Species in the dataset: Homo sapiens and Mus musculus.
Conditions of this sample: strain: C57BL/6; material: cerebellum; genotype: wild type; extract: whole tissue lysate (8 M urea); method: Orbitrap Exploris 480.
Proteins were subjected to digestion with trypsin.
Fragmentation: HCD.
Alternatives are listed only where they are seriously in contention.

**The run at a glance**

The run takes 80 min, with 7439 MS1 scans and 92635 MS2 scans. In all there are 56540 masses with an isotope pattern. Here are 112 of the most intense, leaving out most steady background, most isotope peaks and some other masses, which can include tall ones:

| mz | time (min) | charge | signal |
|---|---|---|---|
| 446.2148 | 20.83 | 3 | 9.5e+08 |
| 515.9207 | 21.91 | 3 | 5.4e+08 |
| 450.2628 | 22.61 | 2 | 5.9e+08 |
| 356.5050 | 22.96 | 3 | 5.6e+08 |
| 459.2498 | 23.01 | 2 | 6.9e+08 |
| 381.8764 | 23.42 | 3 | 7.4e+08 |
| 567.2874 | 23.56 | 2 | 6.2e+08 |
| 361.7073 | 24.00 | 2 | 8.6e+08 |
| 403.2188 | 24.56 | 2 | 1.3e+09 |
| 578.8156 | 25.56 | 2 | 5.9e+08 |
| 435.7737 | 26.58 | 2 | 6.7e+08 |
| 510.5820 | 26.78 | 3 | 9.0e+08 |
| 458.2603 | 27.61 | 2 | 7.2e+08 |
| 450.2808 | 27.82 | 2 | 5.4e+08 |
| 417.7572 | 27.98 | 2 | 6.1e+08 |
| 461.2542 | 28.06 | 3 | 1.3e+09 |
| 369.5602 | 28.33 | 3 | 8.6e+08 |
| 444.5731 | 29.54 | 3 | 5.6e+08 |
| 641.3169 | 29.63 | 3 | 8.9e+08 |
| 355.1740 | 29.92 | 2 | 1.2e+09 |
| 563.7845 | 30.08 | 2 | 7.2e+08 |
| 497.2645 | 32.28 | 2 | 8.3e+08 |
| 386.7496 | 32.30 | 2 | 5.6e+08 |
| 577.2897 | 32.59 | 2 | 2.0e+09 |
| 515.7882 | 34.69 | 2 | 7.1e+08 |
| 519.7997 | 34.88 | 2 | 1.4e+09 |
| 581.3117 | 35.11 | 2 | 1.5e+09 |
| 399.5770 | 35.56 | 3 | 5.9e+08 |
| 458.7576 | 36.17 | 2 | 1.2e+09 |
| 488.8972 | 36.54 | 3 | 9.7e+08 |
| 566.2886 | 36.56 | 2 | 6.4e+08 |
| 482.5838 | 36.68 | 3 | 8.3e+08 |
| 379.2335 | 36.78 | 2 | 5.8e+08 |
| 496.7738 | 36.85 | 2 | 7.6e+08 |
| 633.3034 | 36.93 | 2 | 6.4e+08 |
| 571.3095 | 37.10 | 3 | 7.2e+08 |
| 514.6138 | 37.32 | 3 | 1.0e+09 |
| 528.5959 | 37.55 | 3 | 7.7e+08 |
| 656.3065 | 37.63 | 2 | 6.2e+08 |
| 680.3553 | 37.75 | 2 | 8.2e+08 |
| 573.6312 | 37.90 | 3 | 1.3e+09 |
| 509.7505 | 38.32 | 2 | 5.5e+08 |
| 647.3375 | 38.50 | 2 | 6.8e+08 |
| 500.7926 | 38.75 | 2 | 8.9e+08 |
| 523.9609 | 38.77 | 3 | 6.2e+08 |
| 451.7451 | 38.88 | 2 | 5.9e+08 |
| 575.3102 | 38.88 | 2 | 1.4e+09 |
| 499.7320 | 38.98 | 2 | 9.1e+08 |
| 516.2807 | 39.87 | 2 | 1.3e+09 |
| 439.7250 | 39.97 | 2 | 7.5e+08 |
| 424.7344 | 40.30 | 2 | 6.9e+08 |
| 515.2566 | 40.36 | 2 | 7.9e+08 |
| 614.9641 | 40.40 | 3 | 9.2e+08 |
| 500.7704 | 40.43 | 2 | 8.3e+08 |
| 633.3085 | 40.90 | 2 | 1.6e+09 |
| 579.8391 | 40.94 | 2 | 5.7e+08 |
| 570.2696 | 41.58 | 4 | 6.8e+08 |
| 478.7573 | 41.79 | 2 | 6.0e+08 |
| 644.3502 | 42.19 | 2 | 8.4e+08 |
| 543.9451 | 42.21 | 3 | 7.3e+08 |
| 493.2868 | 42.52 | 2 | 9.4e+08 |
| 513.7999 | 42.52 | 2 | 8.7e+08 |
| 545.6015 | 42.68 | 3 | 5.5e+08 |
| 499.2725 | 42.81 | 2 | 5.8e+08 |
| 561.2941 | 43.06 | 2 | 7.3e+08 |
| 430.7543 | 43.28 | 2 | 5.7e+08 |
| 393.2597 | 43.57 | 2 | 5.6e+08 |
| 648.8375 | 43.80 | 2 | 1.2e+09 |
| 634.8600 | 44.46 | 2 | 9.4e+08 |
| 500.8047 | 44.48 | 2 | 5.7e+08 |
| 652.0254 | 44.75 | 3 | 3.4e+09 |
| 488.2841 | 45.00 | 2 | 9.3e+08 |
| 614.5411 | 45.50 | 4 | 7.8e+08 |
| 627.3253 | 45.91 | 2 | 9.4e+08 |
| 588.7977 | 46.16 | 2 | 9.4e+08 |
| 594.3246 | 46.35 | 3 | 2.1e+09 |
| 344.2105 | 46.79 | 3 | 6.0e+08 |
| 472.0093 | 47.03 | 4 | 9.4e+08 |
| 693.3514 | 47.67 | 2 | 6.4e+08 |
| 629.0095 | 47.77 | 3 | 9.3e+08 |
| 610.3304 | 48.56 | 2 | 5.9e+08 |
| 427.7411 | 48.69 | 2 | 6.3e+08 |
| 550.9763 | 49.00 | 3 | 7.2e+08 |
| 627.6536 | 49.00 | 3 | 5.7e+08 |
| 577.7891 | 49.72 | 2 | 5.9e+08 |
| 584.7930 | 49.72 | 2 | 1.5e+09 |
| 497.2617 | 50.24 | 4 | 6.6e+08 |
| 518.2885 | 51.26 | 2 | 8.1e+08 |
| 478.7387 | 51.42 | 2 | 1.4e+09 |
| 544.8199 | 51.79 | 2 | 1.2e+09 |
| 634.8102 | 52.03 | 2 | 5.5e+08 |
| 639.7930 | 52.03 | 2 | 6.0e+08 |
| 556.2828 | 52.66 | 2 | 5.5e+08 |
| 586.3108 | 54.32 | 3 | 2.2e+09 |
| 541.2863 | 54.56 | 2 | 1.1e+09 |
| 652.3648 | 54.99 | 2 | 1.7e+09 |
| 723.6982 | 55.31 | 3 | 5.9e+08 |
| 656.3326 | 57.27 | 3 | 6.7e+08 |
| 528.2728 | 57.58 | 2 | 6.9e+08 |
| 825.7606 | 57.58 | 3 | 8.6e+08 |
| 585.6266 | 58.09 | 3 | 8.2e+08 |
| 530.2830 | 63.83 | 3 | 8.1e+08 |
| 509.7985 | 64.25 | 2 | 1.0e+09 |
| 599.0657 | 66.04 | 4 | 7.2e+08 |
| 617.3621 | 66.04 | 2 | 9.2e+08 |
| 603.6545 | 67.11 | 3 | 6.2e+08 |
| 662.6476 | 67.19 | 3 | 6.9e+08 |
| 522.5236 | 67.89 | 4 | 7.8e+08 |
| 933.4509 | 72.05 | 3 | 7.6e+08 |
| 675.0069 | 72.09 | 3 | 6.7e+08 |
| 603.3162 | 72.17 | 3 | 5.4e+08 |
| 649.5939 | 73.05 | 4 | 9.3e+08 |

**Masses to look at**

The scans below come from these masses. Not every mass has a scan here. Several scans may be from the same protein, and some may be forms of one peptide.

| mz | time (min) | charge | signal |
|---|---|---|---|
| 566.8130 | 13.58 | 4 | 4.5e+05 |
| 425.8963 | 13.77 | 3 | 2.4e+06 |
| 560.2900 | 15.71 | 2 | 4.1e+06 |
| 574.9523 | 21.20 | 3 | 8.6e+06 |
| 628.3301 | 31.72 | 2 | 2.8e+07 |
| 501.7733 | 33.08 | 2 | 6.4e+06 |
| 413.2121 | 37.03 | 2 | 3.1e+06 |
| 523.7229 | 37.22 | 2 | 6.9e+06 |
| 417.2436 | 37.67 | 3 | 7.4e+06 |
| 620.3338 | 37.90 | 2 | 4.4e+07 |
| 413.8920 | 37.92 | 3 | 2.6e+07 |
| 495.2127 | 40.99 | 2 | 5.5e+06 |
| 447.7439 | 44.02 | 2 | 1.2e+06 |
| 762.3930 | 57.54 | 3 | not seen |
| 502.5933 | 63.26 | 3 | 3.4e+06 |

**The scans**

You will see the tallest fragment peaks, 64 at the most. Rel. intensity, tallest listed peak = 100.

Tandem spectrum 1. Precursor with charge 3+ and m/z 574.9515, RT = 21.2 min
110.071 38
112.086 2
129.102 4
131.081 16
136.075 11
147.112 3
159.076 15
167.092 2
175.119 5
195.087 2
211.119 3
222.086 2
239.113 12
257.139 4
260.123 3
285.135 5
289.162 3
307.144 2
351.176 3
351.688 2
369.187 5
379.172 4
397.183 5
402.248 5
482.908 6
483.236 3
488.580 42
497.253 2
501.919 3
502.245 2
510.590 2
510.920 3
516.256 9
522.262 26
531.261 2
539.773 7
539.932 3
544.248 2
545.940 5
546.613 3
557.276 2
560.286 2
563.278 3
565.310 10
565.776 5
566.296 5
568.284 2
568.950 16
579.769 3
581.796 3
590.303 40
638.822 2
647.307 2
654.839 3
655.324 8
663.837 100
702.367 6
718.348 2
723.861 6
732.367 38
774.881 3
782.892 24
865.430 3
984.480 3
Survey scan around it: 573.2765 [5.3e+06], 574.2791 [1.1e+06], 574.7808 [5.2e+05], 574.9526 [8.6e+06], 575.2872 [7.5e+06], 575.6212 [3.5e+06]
Hits:
1) SATHFTGRYHYLGGR - 99%
Protein: NAD(P)H-hydrate epimerase (Naxe, Q8K4Z3)
Marked peaks: H immonium = 110.071; R-NH3 immonium = 112.086; a2 = 131.081; Y immonium = 136.075; b2 = 159.076; y1 = 175.119; internal TH-CO = 211.119; internal TH = 239.113; internal HF-CO = 257.139; b3 = 260.123; internal HF = 285.135; y3 = 289.162; y6++ = 351.688; a4 = 369.187; b4-H2O = 379.172; b4 = 397.183; y4 = 402.248; y12+++ = 488.580; b9-H2O++ = 502.245; a5 = 516.256; y13+++ = 522.262; y9-NH3++ = 531.261; y9++ = 539.773; b5 = 544.248; y14+++ = 545.940; y5 = 565.310; precursor-H2O+++ = 568.950; b10++ = 579.769; y10-NH3++ = 581.796; y10++ = 590.303; y11-H2O++ = 654.839; y11-NH3++ = 655.324; y11++ = 663.837; y6 = 702.367; y12-NH3++ = 723.861; y12++ = 732.367; b14++ = 774.881; y13++ = 782.892; y7 = 865.430

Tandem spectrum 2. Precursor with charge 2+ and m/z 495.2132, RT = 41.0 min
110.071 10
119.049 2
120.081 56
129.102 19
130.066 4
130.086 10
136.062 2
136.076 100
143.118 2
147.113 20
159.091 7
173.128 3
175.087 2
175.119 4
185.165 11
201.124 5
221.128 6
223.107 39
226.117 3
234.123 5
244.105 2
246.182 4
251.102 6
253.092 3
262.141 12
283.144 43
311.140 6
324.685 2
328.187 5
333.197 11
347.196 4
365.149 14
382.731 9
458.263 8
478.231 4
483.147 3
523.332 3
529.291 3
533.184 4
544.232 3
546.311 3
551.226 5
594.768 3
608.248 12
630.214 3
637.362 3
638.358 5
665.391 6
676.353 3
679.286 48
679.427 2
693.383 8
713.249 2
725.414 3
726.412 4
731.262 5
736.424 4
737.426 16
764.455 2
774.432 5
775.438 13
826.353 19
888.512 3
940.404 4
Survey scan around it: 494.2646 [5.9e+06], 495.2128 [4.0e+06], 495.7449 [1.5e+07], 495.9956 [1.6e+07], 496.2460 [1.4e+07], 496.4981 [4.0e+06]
Hits:
1) YFAGWCDK - 99%
Protein: Cytosolic 10-formyltetrahydrofolate dehydrogenase (Aldh1l1, Q8R0Y6) (or a close relative)
Marked peaks: F immonium = 120.081; y1-H2O = 129.102; y1-NH3 = 130.086; Y immonium = 136.076; y1 = 147.113; W immonium = 159.091; internal GW = 244.105; y2 = 262.141; a2 = 283.144; b2 = 311.140; y3 = 365.149; y4 = 551.226; y5 = 608.248; y6 = 679.286; y7 = 826.353

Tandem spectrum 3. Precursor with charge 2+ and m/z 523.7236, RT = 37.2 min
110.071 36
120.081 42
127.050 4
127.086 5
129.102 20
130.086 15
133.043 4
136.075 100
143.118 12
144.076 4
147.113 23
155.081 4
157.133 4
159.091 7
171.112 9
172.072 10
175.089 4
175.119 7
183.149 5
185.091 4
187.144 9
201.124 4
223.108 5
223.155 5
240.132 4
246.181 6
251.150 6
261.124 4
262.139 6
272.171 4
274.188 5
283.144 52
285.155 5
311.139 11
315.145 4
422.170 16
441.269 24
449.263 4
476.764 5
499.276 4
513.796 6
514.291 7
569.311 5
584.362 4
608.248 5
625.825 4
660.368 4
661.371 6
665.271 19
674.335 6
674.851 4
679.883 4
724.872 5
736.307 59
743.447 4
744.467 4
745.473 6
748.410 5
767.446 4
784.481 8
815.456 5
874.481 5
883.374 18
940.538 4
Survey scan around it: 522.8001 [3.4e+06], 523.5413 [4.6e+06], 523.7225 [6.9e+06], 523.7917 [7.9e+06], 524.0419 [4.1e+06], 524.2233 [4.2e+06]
Relative to scan 2, the neutral mass is about 57.02 Da heavier. Shared peaks include that scan's b2, y1 and y2. Moved by the same mass: that scan's y3 to 422.170, y4 to 608.248, y5 to 665.271, y6 to 736.307, y7 to 883.374.
Hits:
1) YFAGWC(cam)DK - 99%
Protein: Cytosolic 10-formyltetrahydrofolate dehydrogenase (Aldh1l1, Q8R0Y6) (or a close relative)
Marked peaks: F immonium = 120.081; y1-H2O = 129.102; y1-NH3 = 130.086; C(cam) immonium = 133.043; Y immonium = 136.075; y1 = 147.113; W immonium = 159.091; y2 = 262.139; a2 = 283.144; b2 = 311.139; internal AGW = 315.145; y3 = 422.170; y4 = 608.248; y5 = 665.271; y6 = 736.307; y7 = 883.374

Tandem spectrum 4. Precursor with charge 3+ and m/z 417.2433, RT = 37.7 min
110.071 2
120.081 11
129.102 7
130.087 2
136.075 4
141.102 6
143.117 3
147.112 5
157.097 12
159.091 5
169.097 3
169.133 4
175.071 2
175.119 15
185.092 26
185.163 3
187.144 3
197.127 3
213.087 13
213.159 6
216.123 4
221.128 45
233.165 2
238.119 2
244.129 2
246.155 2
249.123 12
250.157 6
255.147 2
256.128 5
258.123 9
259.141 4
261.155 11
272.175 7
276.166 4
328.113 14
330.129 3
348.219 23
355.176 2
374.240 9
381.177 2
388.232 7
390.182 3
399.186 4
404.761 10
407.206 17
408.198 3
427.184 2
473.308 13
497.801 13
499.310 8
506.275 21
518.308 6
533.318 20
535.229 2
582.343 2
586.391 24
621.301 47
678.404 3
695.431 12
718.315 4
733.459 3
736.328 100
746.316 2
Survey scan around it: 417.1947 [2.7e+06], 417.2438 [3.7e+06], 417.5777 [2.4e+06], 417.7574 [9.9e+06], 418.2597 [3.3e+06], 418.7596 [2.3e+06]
Hits:
1) SPAWIPVPARR - 99%
Protein: SH3 and multiple ankyrin repeat domains protein 3 (Shank3, Q4ACU6)
Marked peaks: a2 = 157.097; W immonium = 159.091; y1 = 175.119; b2 = 185.092; b3-H2O = 238.119; y4++ = 250.157; b3 = 256.128; y6++ = 348.219; internal PAW = 355.176; y10+++ = 388.232; y7++ = 404.761; y8++ = 497.801; y4 = 499.310; y9++ = 533.318; y6-NH3 = 678.404; y6 = 695.431

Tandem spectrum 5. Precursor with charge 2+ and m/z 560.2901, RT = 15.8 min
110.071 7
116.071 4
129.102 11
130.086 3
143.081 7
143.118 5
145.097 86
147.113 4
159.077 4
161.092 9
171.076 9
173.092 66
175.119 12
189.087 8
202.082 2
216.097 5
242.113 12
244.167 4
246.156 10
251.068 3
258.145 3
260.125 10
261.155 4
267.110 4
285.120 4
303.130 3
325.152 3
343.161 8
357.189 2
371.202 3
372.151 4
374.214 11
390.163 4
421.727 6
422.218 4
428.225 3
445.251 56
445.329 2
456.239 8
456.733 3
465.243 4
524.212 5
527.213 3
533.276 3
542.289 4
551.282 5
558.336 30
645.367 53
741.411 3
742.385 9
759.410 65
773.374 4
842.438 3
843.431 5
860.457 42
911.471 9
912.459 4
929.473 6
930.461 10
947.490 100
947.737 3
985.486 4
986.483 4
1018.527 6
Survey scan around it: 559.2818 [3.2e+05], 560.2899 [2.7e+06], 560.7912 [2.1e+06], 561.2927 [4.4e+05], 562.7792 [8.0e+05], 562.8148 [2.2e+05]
Hits:
1) TASTNSIAQAR - 99%
Protein: Guanine nucleotide-binding protein G(I)/G(S)/G(O) subunit gamma-12 (Gng12, Q9DAS9)
Marked peaks: a2 = 145.097; internal AS = 159.077; internal ST-CO = 161.092; internal ST-H2O = 171.076; b2 = 173.092; y1 = 175.119; internal ST = 189.087; internal NS = 202.082; internal TN = 216.097; b3-H2O = 242.113; y2 = 246.156; b3 = 260.125; internal STN-H2O = 285.120; internal STN = 303.130; b4-H2O = 343.161; y3-NH3 = 357.189; y7-H2O++ = 371.202; y3 = 374.214; internal STNS = 390.163; y8-H2O++ = 421.727; y8-NH3++ = 422.218; y4-NH3 = 428.225; y4 = 445.251; y9-H2O++ = 465.243; precursor-H2O++ = 551.282; y5 = 558.336; y6 = 645.367; y7-NH3 = 742.385; y7 = 759.410; y8-NH3 = 843.431; y8 = 860.457; y9-H2O = 929.473; y9-NH3 = 930.461; y9 = 947.490; y10 = 1018.527

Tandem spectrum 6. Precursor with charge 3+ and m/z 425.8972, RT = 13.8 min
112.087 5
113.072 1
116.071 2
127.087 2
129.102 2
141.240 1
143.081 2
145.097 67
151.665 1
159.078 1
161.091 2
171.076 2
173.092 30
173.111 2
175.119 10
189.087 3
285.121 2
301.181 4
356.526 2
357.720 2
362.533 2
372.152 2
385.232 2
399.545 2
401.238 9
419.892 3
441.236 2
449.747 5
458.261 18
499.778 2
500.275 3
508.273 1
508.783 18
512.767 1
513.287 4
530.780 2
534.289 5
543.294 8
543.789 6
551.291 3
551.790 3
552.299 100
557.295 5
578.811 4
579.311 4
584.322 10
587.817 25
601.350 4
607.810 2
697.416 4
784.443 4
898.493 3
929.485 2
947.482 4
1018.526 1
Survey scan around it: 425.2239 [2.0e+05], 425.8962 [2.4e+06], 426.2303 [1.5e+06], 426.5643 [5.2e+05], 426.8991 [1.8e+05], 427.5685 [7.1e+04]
Relative to scan 5, this peptide measures about 156.10 Da heavier. Shared peaks include that scan's b2 and y1. Shifted by that mass: scan 5's y4 to 601.350 (y5 here).
Hits:
1) TASTNSIAQARR - 99%
Protein: Guanine nucleotide-binding protein G(I)/G(S)/G(O) subunit gamma-12 (Gng12, Q9DAS9)
Marked peaks: R-NH3 immonium = 112.087; a2 = 145.097; internal AS = 159.078; internal ST-CO = 161.091; internal ST-H2O = 171.076; b2 = 173.092; y1 = 175.119; internal ST = 189.087; y5++ = 301.181; y6++ = 357.720; y3-NH3 = 385.232; y7++ = 401.238; precursor-H2O+++ = 419.892; y8-NH3++ = 449.747; y8++ = 458.261; y9-H2O++ = 499.778; y9++ = 508.783; y4-NH3 = 513.287; y10-H2O++ = 543.294; y10-NH3++ = 543.789; b11++ = 551.291; b11++ iso1 = 551.790; y10++ = 552.299; y11-H2O++ = 578.811; y11-H2O++ iso1 = 579.311; y5-NH3 = 584.322; y11++ = 587.817; y5 = 601.350; y6-NH3 = 697.416; y7-NH3 = 784.443; y8-NH3 = 898.493

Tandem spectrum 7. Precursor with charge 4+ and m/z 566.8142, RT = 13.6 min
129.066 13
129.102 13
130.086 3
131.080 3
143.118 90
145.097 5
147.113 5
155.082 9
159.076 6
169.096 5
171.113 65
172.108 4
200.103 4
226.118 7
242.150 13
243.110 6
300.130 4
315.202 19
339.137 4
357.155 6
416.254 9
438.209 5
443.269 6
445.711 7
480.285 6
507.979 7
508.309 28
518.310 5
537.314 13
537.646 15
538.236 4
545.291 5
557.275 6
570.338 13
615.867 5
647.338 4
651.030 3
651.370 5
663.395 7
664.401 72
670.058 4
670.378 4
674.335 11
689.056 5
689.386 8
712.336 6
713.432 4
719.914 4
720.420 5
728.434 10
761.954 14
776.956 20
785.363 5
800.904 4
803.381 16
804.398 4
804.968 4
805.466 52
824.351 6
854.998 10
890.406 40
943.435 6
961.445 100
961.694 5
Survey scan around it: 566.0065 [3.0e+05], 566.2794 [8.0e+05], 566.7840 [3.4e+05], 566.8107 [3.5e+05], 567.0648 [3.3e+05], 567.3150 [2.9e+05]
Hits:
1) AGAGGGGGAVGPQPSAKPRPKPPPR - 90%
Protein: Centromere protein V (Cenpv, Q9CXS4)
Marked peaks: b2 = 129.066; a3 = 172.108; b3 = 200.103; internal GAGG = 243.110; y12+++ = 443.269; y14+++ = 518.310; y15+++ = 537.314; y15+++ iso1 = 537.646; b9-H2O = 538.236; y16+++ = 570.338; y11++ = 615.867; y20+++ = 651.030; y20+++ iso1 = 651.370; y12++ = 664.401; y22+++ = 689.056; y22+++ iso1 = 689.386; b11 = 712.336; y13-NH3++ = 719.914; y13-NH3++ iso1 = 720.420; y13++ = 728.434; y14++ = 776.956; y15++ = 805.466; y16++ = 854.998
Another precursor seems to contribute: AVASEEETPAK, charge 2, m/z 566.28; its peaks: y1 = 147.113; b2 = 171.113; b3 = 242.150; y3 = 315.202; y4 = 416.254; y5 = 545.291; y6 = 674.335; y7 = 803.381; y8 = 890.406; y9 = 961.445

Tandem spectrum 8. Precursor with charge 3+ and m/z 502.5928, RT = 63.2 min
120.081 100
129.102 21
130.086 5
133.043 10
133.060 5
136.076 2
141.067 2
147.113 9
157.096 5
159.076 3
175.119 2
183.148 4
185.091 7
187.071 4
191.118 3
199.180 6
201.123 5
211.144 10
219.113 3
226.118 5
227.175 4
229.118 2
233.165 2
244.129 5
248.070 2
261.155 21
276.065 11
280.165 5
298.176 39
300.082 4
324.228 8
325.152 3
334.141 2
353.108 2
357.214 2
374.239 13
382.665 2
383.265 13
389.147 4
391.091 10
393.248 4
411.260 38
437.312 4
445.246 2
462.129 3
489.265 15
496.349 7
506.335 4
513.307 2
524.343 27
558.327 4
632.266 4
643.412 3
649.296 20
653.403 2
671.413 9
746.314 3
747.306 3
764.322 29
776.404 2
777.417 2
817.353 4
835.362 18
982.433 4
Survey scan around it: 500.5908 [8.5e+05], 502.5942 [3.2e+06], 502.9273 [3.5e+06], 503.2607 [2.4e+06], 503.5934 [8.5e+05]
Hits:
1) SPLIIFADC(cam)DLNK - 99%
Protein: Cytosolic 10-formyltetrahydrofolate dehydrogenase (Aldh1l1, Q8R0Y6)
Marked peaks: F immonium = 120.081; y1-H2O = 129.102; y1-NH3 = 130.086; C(cam) immonium = 133.043; y1 = 147.113; a2 = 157.096; internal AD-CO = 159.076; internal PL-CO = 183.148; b2 = 185.091; internal AD = 187.071; internal FA-CO = 191.118; internal LI-CO = 199.180; internal DL-CO = 201.123; internal PL = 211.144; internal FA = 219.113; internal LI = 227.175; internal DL = 229.118; y2-NH3 = 244.129; internal DC(cam)-CO = 248.070; y2 = 261.155; internal DC(cam) = 276.065; b3-H2O = 280.165; b3 = 298.176; internal PLI = 324.228; y5++ = 325.152; internal FAD = 334.141; y3-NH3 = 357.214; y3 = 374.239; y6++ = 382.665; a4 = 383.265; internal C(cam)DL = 389.147; internal DC(cam)D = 391.091; b4-H2O = 393.248; b4 = 411.260; internal PLII = 437.312; internal ADC(cam)D = 462.129; y4 = 489.265; a5 = 496.349; b5-H2O = 506.335; b5 = 524.343; y5-NH3 = 632.266; a6 = 643.412; y5 = 649.296; b6-H2O = 653.403; b6 = 671.413; y6-H2O = 746.314; y6 = 764.322; y7-H2O = 817.353; y7 = 835.362; y8 = 982.433

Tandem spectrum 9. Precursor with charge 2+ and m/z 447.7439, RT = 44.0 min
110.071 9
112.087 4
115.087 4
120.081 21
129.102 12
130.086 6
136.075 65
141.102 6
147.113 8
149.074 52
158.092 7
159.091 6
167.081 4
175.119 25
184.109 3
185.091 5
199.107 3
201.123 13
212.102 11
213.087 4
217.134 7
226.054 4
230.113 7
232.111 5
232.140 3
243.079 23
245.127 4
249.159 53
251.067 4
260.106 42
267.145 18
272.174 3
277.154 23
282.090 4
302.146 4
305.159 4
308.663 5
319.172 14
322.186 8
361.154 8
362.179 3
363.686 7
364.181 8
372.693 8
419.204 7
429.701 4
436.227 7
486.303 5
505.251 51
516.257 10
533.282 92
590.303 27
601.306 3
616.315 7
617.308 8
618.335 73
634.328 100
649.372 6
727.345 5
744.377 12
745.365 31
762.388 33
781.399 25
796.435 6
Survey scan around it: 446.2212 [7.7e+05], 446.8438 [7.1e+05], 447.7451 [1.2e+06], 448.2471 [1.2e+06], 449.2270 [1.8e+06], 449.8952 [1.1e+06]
Hits:
1) LYIWSGR - 99%
Protein: Host cell factor 1 (Hcfc1, Q61191)
Marked peaks: R-NH3 immonium = 112.087; Y immonium = 136.075; y1-NH3 = 158.092; W immonium = 159.091; y1 = 175.119; y2 = 232.140; a2 = 249.159; b2 = 277.154; y3-NH3 = 302.146; y3 = 319.172; y4 = 505.251; y5-NH3 = 601.306; y5 = 618.335; y6 = 781.399

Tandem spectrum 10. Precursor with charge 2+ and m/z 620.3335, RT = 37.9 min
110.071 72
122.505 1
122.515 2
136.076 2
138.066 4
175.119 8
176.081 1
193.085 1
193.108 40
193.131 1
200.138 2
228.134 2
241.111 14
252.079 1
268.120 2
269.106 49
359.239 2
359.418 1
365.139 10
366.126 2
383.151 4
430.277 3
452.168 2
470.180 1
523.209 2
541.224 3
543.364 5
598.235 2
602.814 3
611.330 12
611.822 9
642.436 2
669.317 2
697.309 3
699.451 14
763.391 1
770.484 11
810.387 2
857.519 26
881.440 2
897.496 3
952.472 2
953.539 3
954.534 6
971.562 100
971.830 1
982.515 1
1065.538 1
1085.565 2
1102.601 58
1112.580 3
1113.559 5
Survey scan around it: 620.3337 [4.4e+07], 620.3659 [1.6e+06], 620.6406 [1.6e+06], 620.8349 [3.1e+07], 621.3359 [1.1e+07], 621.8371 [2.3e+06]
Hits:
1) HMNSAGVLAALR - 99%
Protein: 3'(2'),5'-bisphosphate nucleotidase 1 (Bpnt1, Q9Z0S1)
Marked peaks: H immonium = 110.071; y1 = 175.119; internal AGV = 228.134; a2 = 241.111; b2 = 269.106; y3 = 359.239; b3-H2O = 365.139; b3-NH3 = 366.126; b3 = 383.151; y4 = 430.277; b4-H2O = 452.168; b4 = 470.180; b5-H2O = 523.209; b5 = 541.224; y5 = 543.364; b6 = 598.235; precursor-H2O++ = 611.330; precursor-NH3++ = 611.822; y6 = 642.436; a7 = 669.317; b7 = 697.309; y7 = 699.451; y8 = 770.484; b8 = 810.387; y9 = 857.519; b9 = 881.440; b10 = 952.472; y10-H2O = 953.539; y10-NH3 = 954.534; y10 = 971.562; b11 = 1065.538; y11-NH3 = 1085.565; y11 = 1102.601

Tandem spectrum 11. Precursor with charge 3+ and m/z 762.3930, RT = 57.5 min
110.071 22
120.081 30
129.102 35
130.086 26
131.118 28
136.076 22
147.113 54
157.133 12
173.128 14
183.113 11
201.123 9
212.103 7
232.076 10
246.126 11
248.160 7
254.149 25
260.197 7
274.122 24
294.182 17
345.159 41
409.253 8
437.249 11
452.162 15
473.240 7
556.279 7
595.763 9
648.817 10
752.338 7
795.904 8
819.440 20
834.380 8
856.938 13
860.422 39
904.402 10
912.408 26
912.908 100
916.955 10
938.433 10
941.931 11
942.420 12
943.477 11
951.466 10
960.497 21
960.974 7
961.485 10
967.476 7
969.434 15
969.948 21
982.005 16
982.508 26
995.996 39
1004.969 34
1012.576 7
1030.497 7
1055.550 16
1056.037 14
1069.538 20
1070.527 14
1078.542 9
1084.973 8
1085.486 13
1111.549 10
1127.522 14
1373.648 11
Hits:
1) FRVAGINAC(cam)GRGPFSEISAFK at M+1 - 90%
Protein: Host cell factor 1 (Hcfc1, Q61191)
Marked peaks: F immonium = 120.081; y1-H2O = 129.102; y1-NH3 = 130.086; y1 = 147.113; y3++ = 183.113; y2 = 294.182; b15++ = 795.904; b16++ = 860.422; b17++ = 916.955; b18-H2O++ = 951.466; b18++ = 960.497; y19-H2O++ = 982.005; y19-H2O++ iso1 = 982.508; b19++ = 995.996; b20++ = 1069.538

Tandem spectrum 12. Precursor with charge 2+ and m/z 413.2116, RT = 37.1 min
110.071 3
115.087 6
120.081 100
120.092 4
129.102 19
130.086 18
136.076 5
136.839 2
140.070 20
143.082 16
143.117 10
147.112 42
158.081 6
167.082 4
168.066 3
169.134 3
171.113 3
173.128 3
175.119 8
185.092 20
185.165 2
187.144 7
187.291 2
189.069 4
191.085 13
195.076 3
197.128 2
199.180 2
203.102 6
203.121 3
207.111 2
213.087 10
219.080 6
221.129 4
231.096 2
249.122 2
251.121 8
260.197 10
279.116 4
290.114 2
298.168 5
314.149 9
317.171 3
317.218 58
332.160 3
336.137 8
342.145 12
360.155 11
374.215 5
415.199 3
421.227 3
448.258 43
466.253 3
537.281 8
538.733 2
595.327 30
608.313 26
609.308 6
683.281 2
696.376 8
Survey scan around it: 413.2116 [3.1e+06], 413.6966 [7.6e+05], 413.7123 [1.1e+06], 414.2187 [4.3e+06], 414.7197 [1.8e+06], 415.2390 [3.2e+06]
Hits:
1) ETFMGLK - 99%
Protein: Caspase-3 (Casp3, P70677)
Marked peaks: F immonium = 120.081; y1-H2O = 129.102; y1-NH3 = 130.086; internal GL-CO = 143.117; y1 = 147.112; internal GL = 171.113; internal MG = 189.069; a2 = 203.102; b2-H2O = 213.087; internal TF-CO = 221.129; b2 = 231.096; internal TF = 249.122; internal FM-CO = 251.121; y2 = 260.197; internal FM = 279.116; y5++ = 298.168; y3 = 317.218; internal FMG = 336.137; b3-H2O = 360.155; y4 = 448.258; y5 = 595.327; y6 = 696.376

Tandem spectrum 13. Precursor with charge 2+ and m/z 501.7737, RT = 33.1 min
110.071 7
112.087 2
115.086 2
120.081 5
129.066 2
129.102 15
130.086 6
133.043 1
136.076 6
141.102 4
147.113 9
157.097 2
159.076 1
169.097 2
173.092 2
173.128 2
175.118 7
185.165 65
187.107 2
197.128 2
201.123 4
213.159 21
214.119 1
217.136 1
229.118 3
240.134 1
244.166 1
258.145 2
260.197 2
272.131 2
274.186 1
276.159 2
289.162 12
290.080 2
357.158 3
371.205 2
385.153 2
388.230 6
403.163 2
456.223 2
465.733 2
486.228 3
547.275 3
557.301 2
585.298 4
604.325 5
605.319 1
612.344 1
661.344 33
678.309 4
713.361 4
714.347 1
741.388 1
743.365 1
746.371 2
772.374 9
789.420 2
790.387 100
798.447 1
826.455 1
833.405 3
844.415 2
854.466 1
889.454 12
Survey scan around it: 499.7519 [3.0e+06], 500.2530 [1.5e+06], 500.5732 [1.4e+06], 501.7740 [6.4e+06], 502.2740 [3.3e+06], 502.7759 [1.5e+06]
Hits:
1) LVEGCLVGGR - 99%
Protein: NADH dehydrogenase [ubiquinone] flavoprotein 1, mitochondrial (Ndufv1, Q91YT0)
Marked peaks: R-NH3 immonium = 112.087; internal VG-CO = 129.102; internal VG = 157.097; y1 = 175.118; a2 = 185.165; internal VE-CO = 201.123; b2 = 213.159; internal VGG = 214.119; internal VE = 229.118; y3 = 289.162; internal EGC = 290.080; y4-NH3 = 371.205; y4 = 388.230; internal EGCL = 403.163; y6 = 604.325; y7 = 661.344; y8-H2O = 772.374; y8 = 790.387; y9 = 889.454

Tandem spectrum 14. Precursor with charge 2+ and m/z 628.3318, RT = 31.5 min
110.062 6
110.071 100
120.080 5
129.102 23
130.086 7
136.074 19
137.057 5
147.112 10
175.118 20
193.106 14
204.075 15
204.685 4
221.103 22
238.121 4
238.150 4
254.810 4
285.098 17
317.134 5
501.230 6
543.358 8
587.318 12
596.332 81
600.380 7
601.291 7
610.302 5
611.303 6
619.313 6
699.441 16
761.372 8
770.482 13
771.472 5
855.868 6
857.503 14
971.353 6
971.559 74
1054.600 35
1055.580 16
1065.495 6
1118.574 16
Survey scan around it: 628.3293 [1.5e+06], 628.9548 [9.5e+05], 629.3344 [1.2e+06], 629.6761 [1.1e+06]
Relative to scan 10, this peptide measures about 16.00 Da heavier. The peaks in common include that scan's y1, y5, y7, y8, y9 and y10. Shifted by that mass: scan 10's b2 to 285.098, y11 to 1118.574.
Hits:
1) HM(ox)NSAGVLAALR - 99%
Protein: 3'(2'),5'-bisphosphate nucleotidase 1 (Bpnt1, Q9Z0S1)
Marked peaks: H immonium = 110.071; y1 = 175.118; b2-CH4SO = 221.103; b2 = 285.098; y5 = 543.358; precursor-CH4SO++ = 596.332; precursor-H2O++ = 619.313; y7 = 699.441; y8 = 770.482; y9 = 857.503; y10 = 971.559; y11 = 1118.574

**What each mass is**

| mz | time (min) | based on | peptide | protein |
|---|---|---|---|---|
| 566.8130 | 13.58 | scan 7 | AGAGGGGGAVGPQPSAKPRPKPPPR | Cenpv |
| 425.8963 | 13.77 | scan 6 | TASTNSIAQARR | Gng12 |
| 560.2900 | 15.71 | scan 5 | TASTNSIAQAR | Gng12 |
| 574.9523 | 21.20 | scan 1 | SATHFTGRYHYLGGR | Naxe |
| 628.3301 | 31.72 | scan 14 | HM(ox)NSAGVLAALR | Bpnt1 |
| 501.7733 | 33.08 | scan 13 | LVEGCLVGGR | Ndufv1 |
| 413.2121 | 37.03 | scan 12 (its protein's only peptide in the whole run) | ETFMGLK | Casp3 (rests on one peptide) |
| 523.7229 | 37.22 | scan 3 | YFAGWC(cam)DK | Aldh1l1 (or a close relative) |
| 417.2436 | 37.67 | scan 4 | SPAWIPVPARR | Shank3 |
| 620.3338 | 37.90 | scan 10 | HMNSAGVLAALR | Bpnt1 |
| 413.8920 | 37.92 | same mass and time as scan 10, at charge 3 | HMNSAGVLAALR | Bpnt1 |
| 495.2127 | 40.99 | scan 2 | YFAGWCDK | Aldh1l1 (or a close relative) |
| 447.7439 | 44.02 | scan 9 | LYIWSGR | Hcfc1 |
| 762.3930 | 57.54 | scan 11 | FRVAGINAC(cam)GRGPFSEISAFK at M+1 | Hcfc1 |
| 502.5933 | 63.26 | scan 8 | SPLIIFADC(cam)DLNK | Aldh1l1 |

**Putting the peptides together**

- Scans 2, 3 and 8: 2 peptides of Cytosolic 10-formyltetrahydrofolate dehydrogenase (Aldh1l1, Q8R0Y6). These scans cover residues 532-539 and 678-690 of its 902 residues. 1 of the peptides could also come from a close relative.
- Scans 5 and 6: 2 peptides of Guanine nucleotide-binding protein G(I)/G(S)/G(O) subunit gamma-12 (Gng12, Q9DAS9). These scans cover residues 5-16 of its 72 residues.
- Scans 9 and 11: 2 peptides of Host cell factor 1 (Hcfc1, Q61191). These scans cover residues 334-340 and 1874-1894 of its 2045 residues.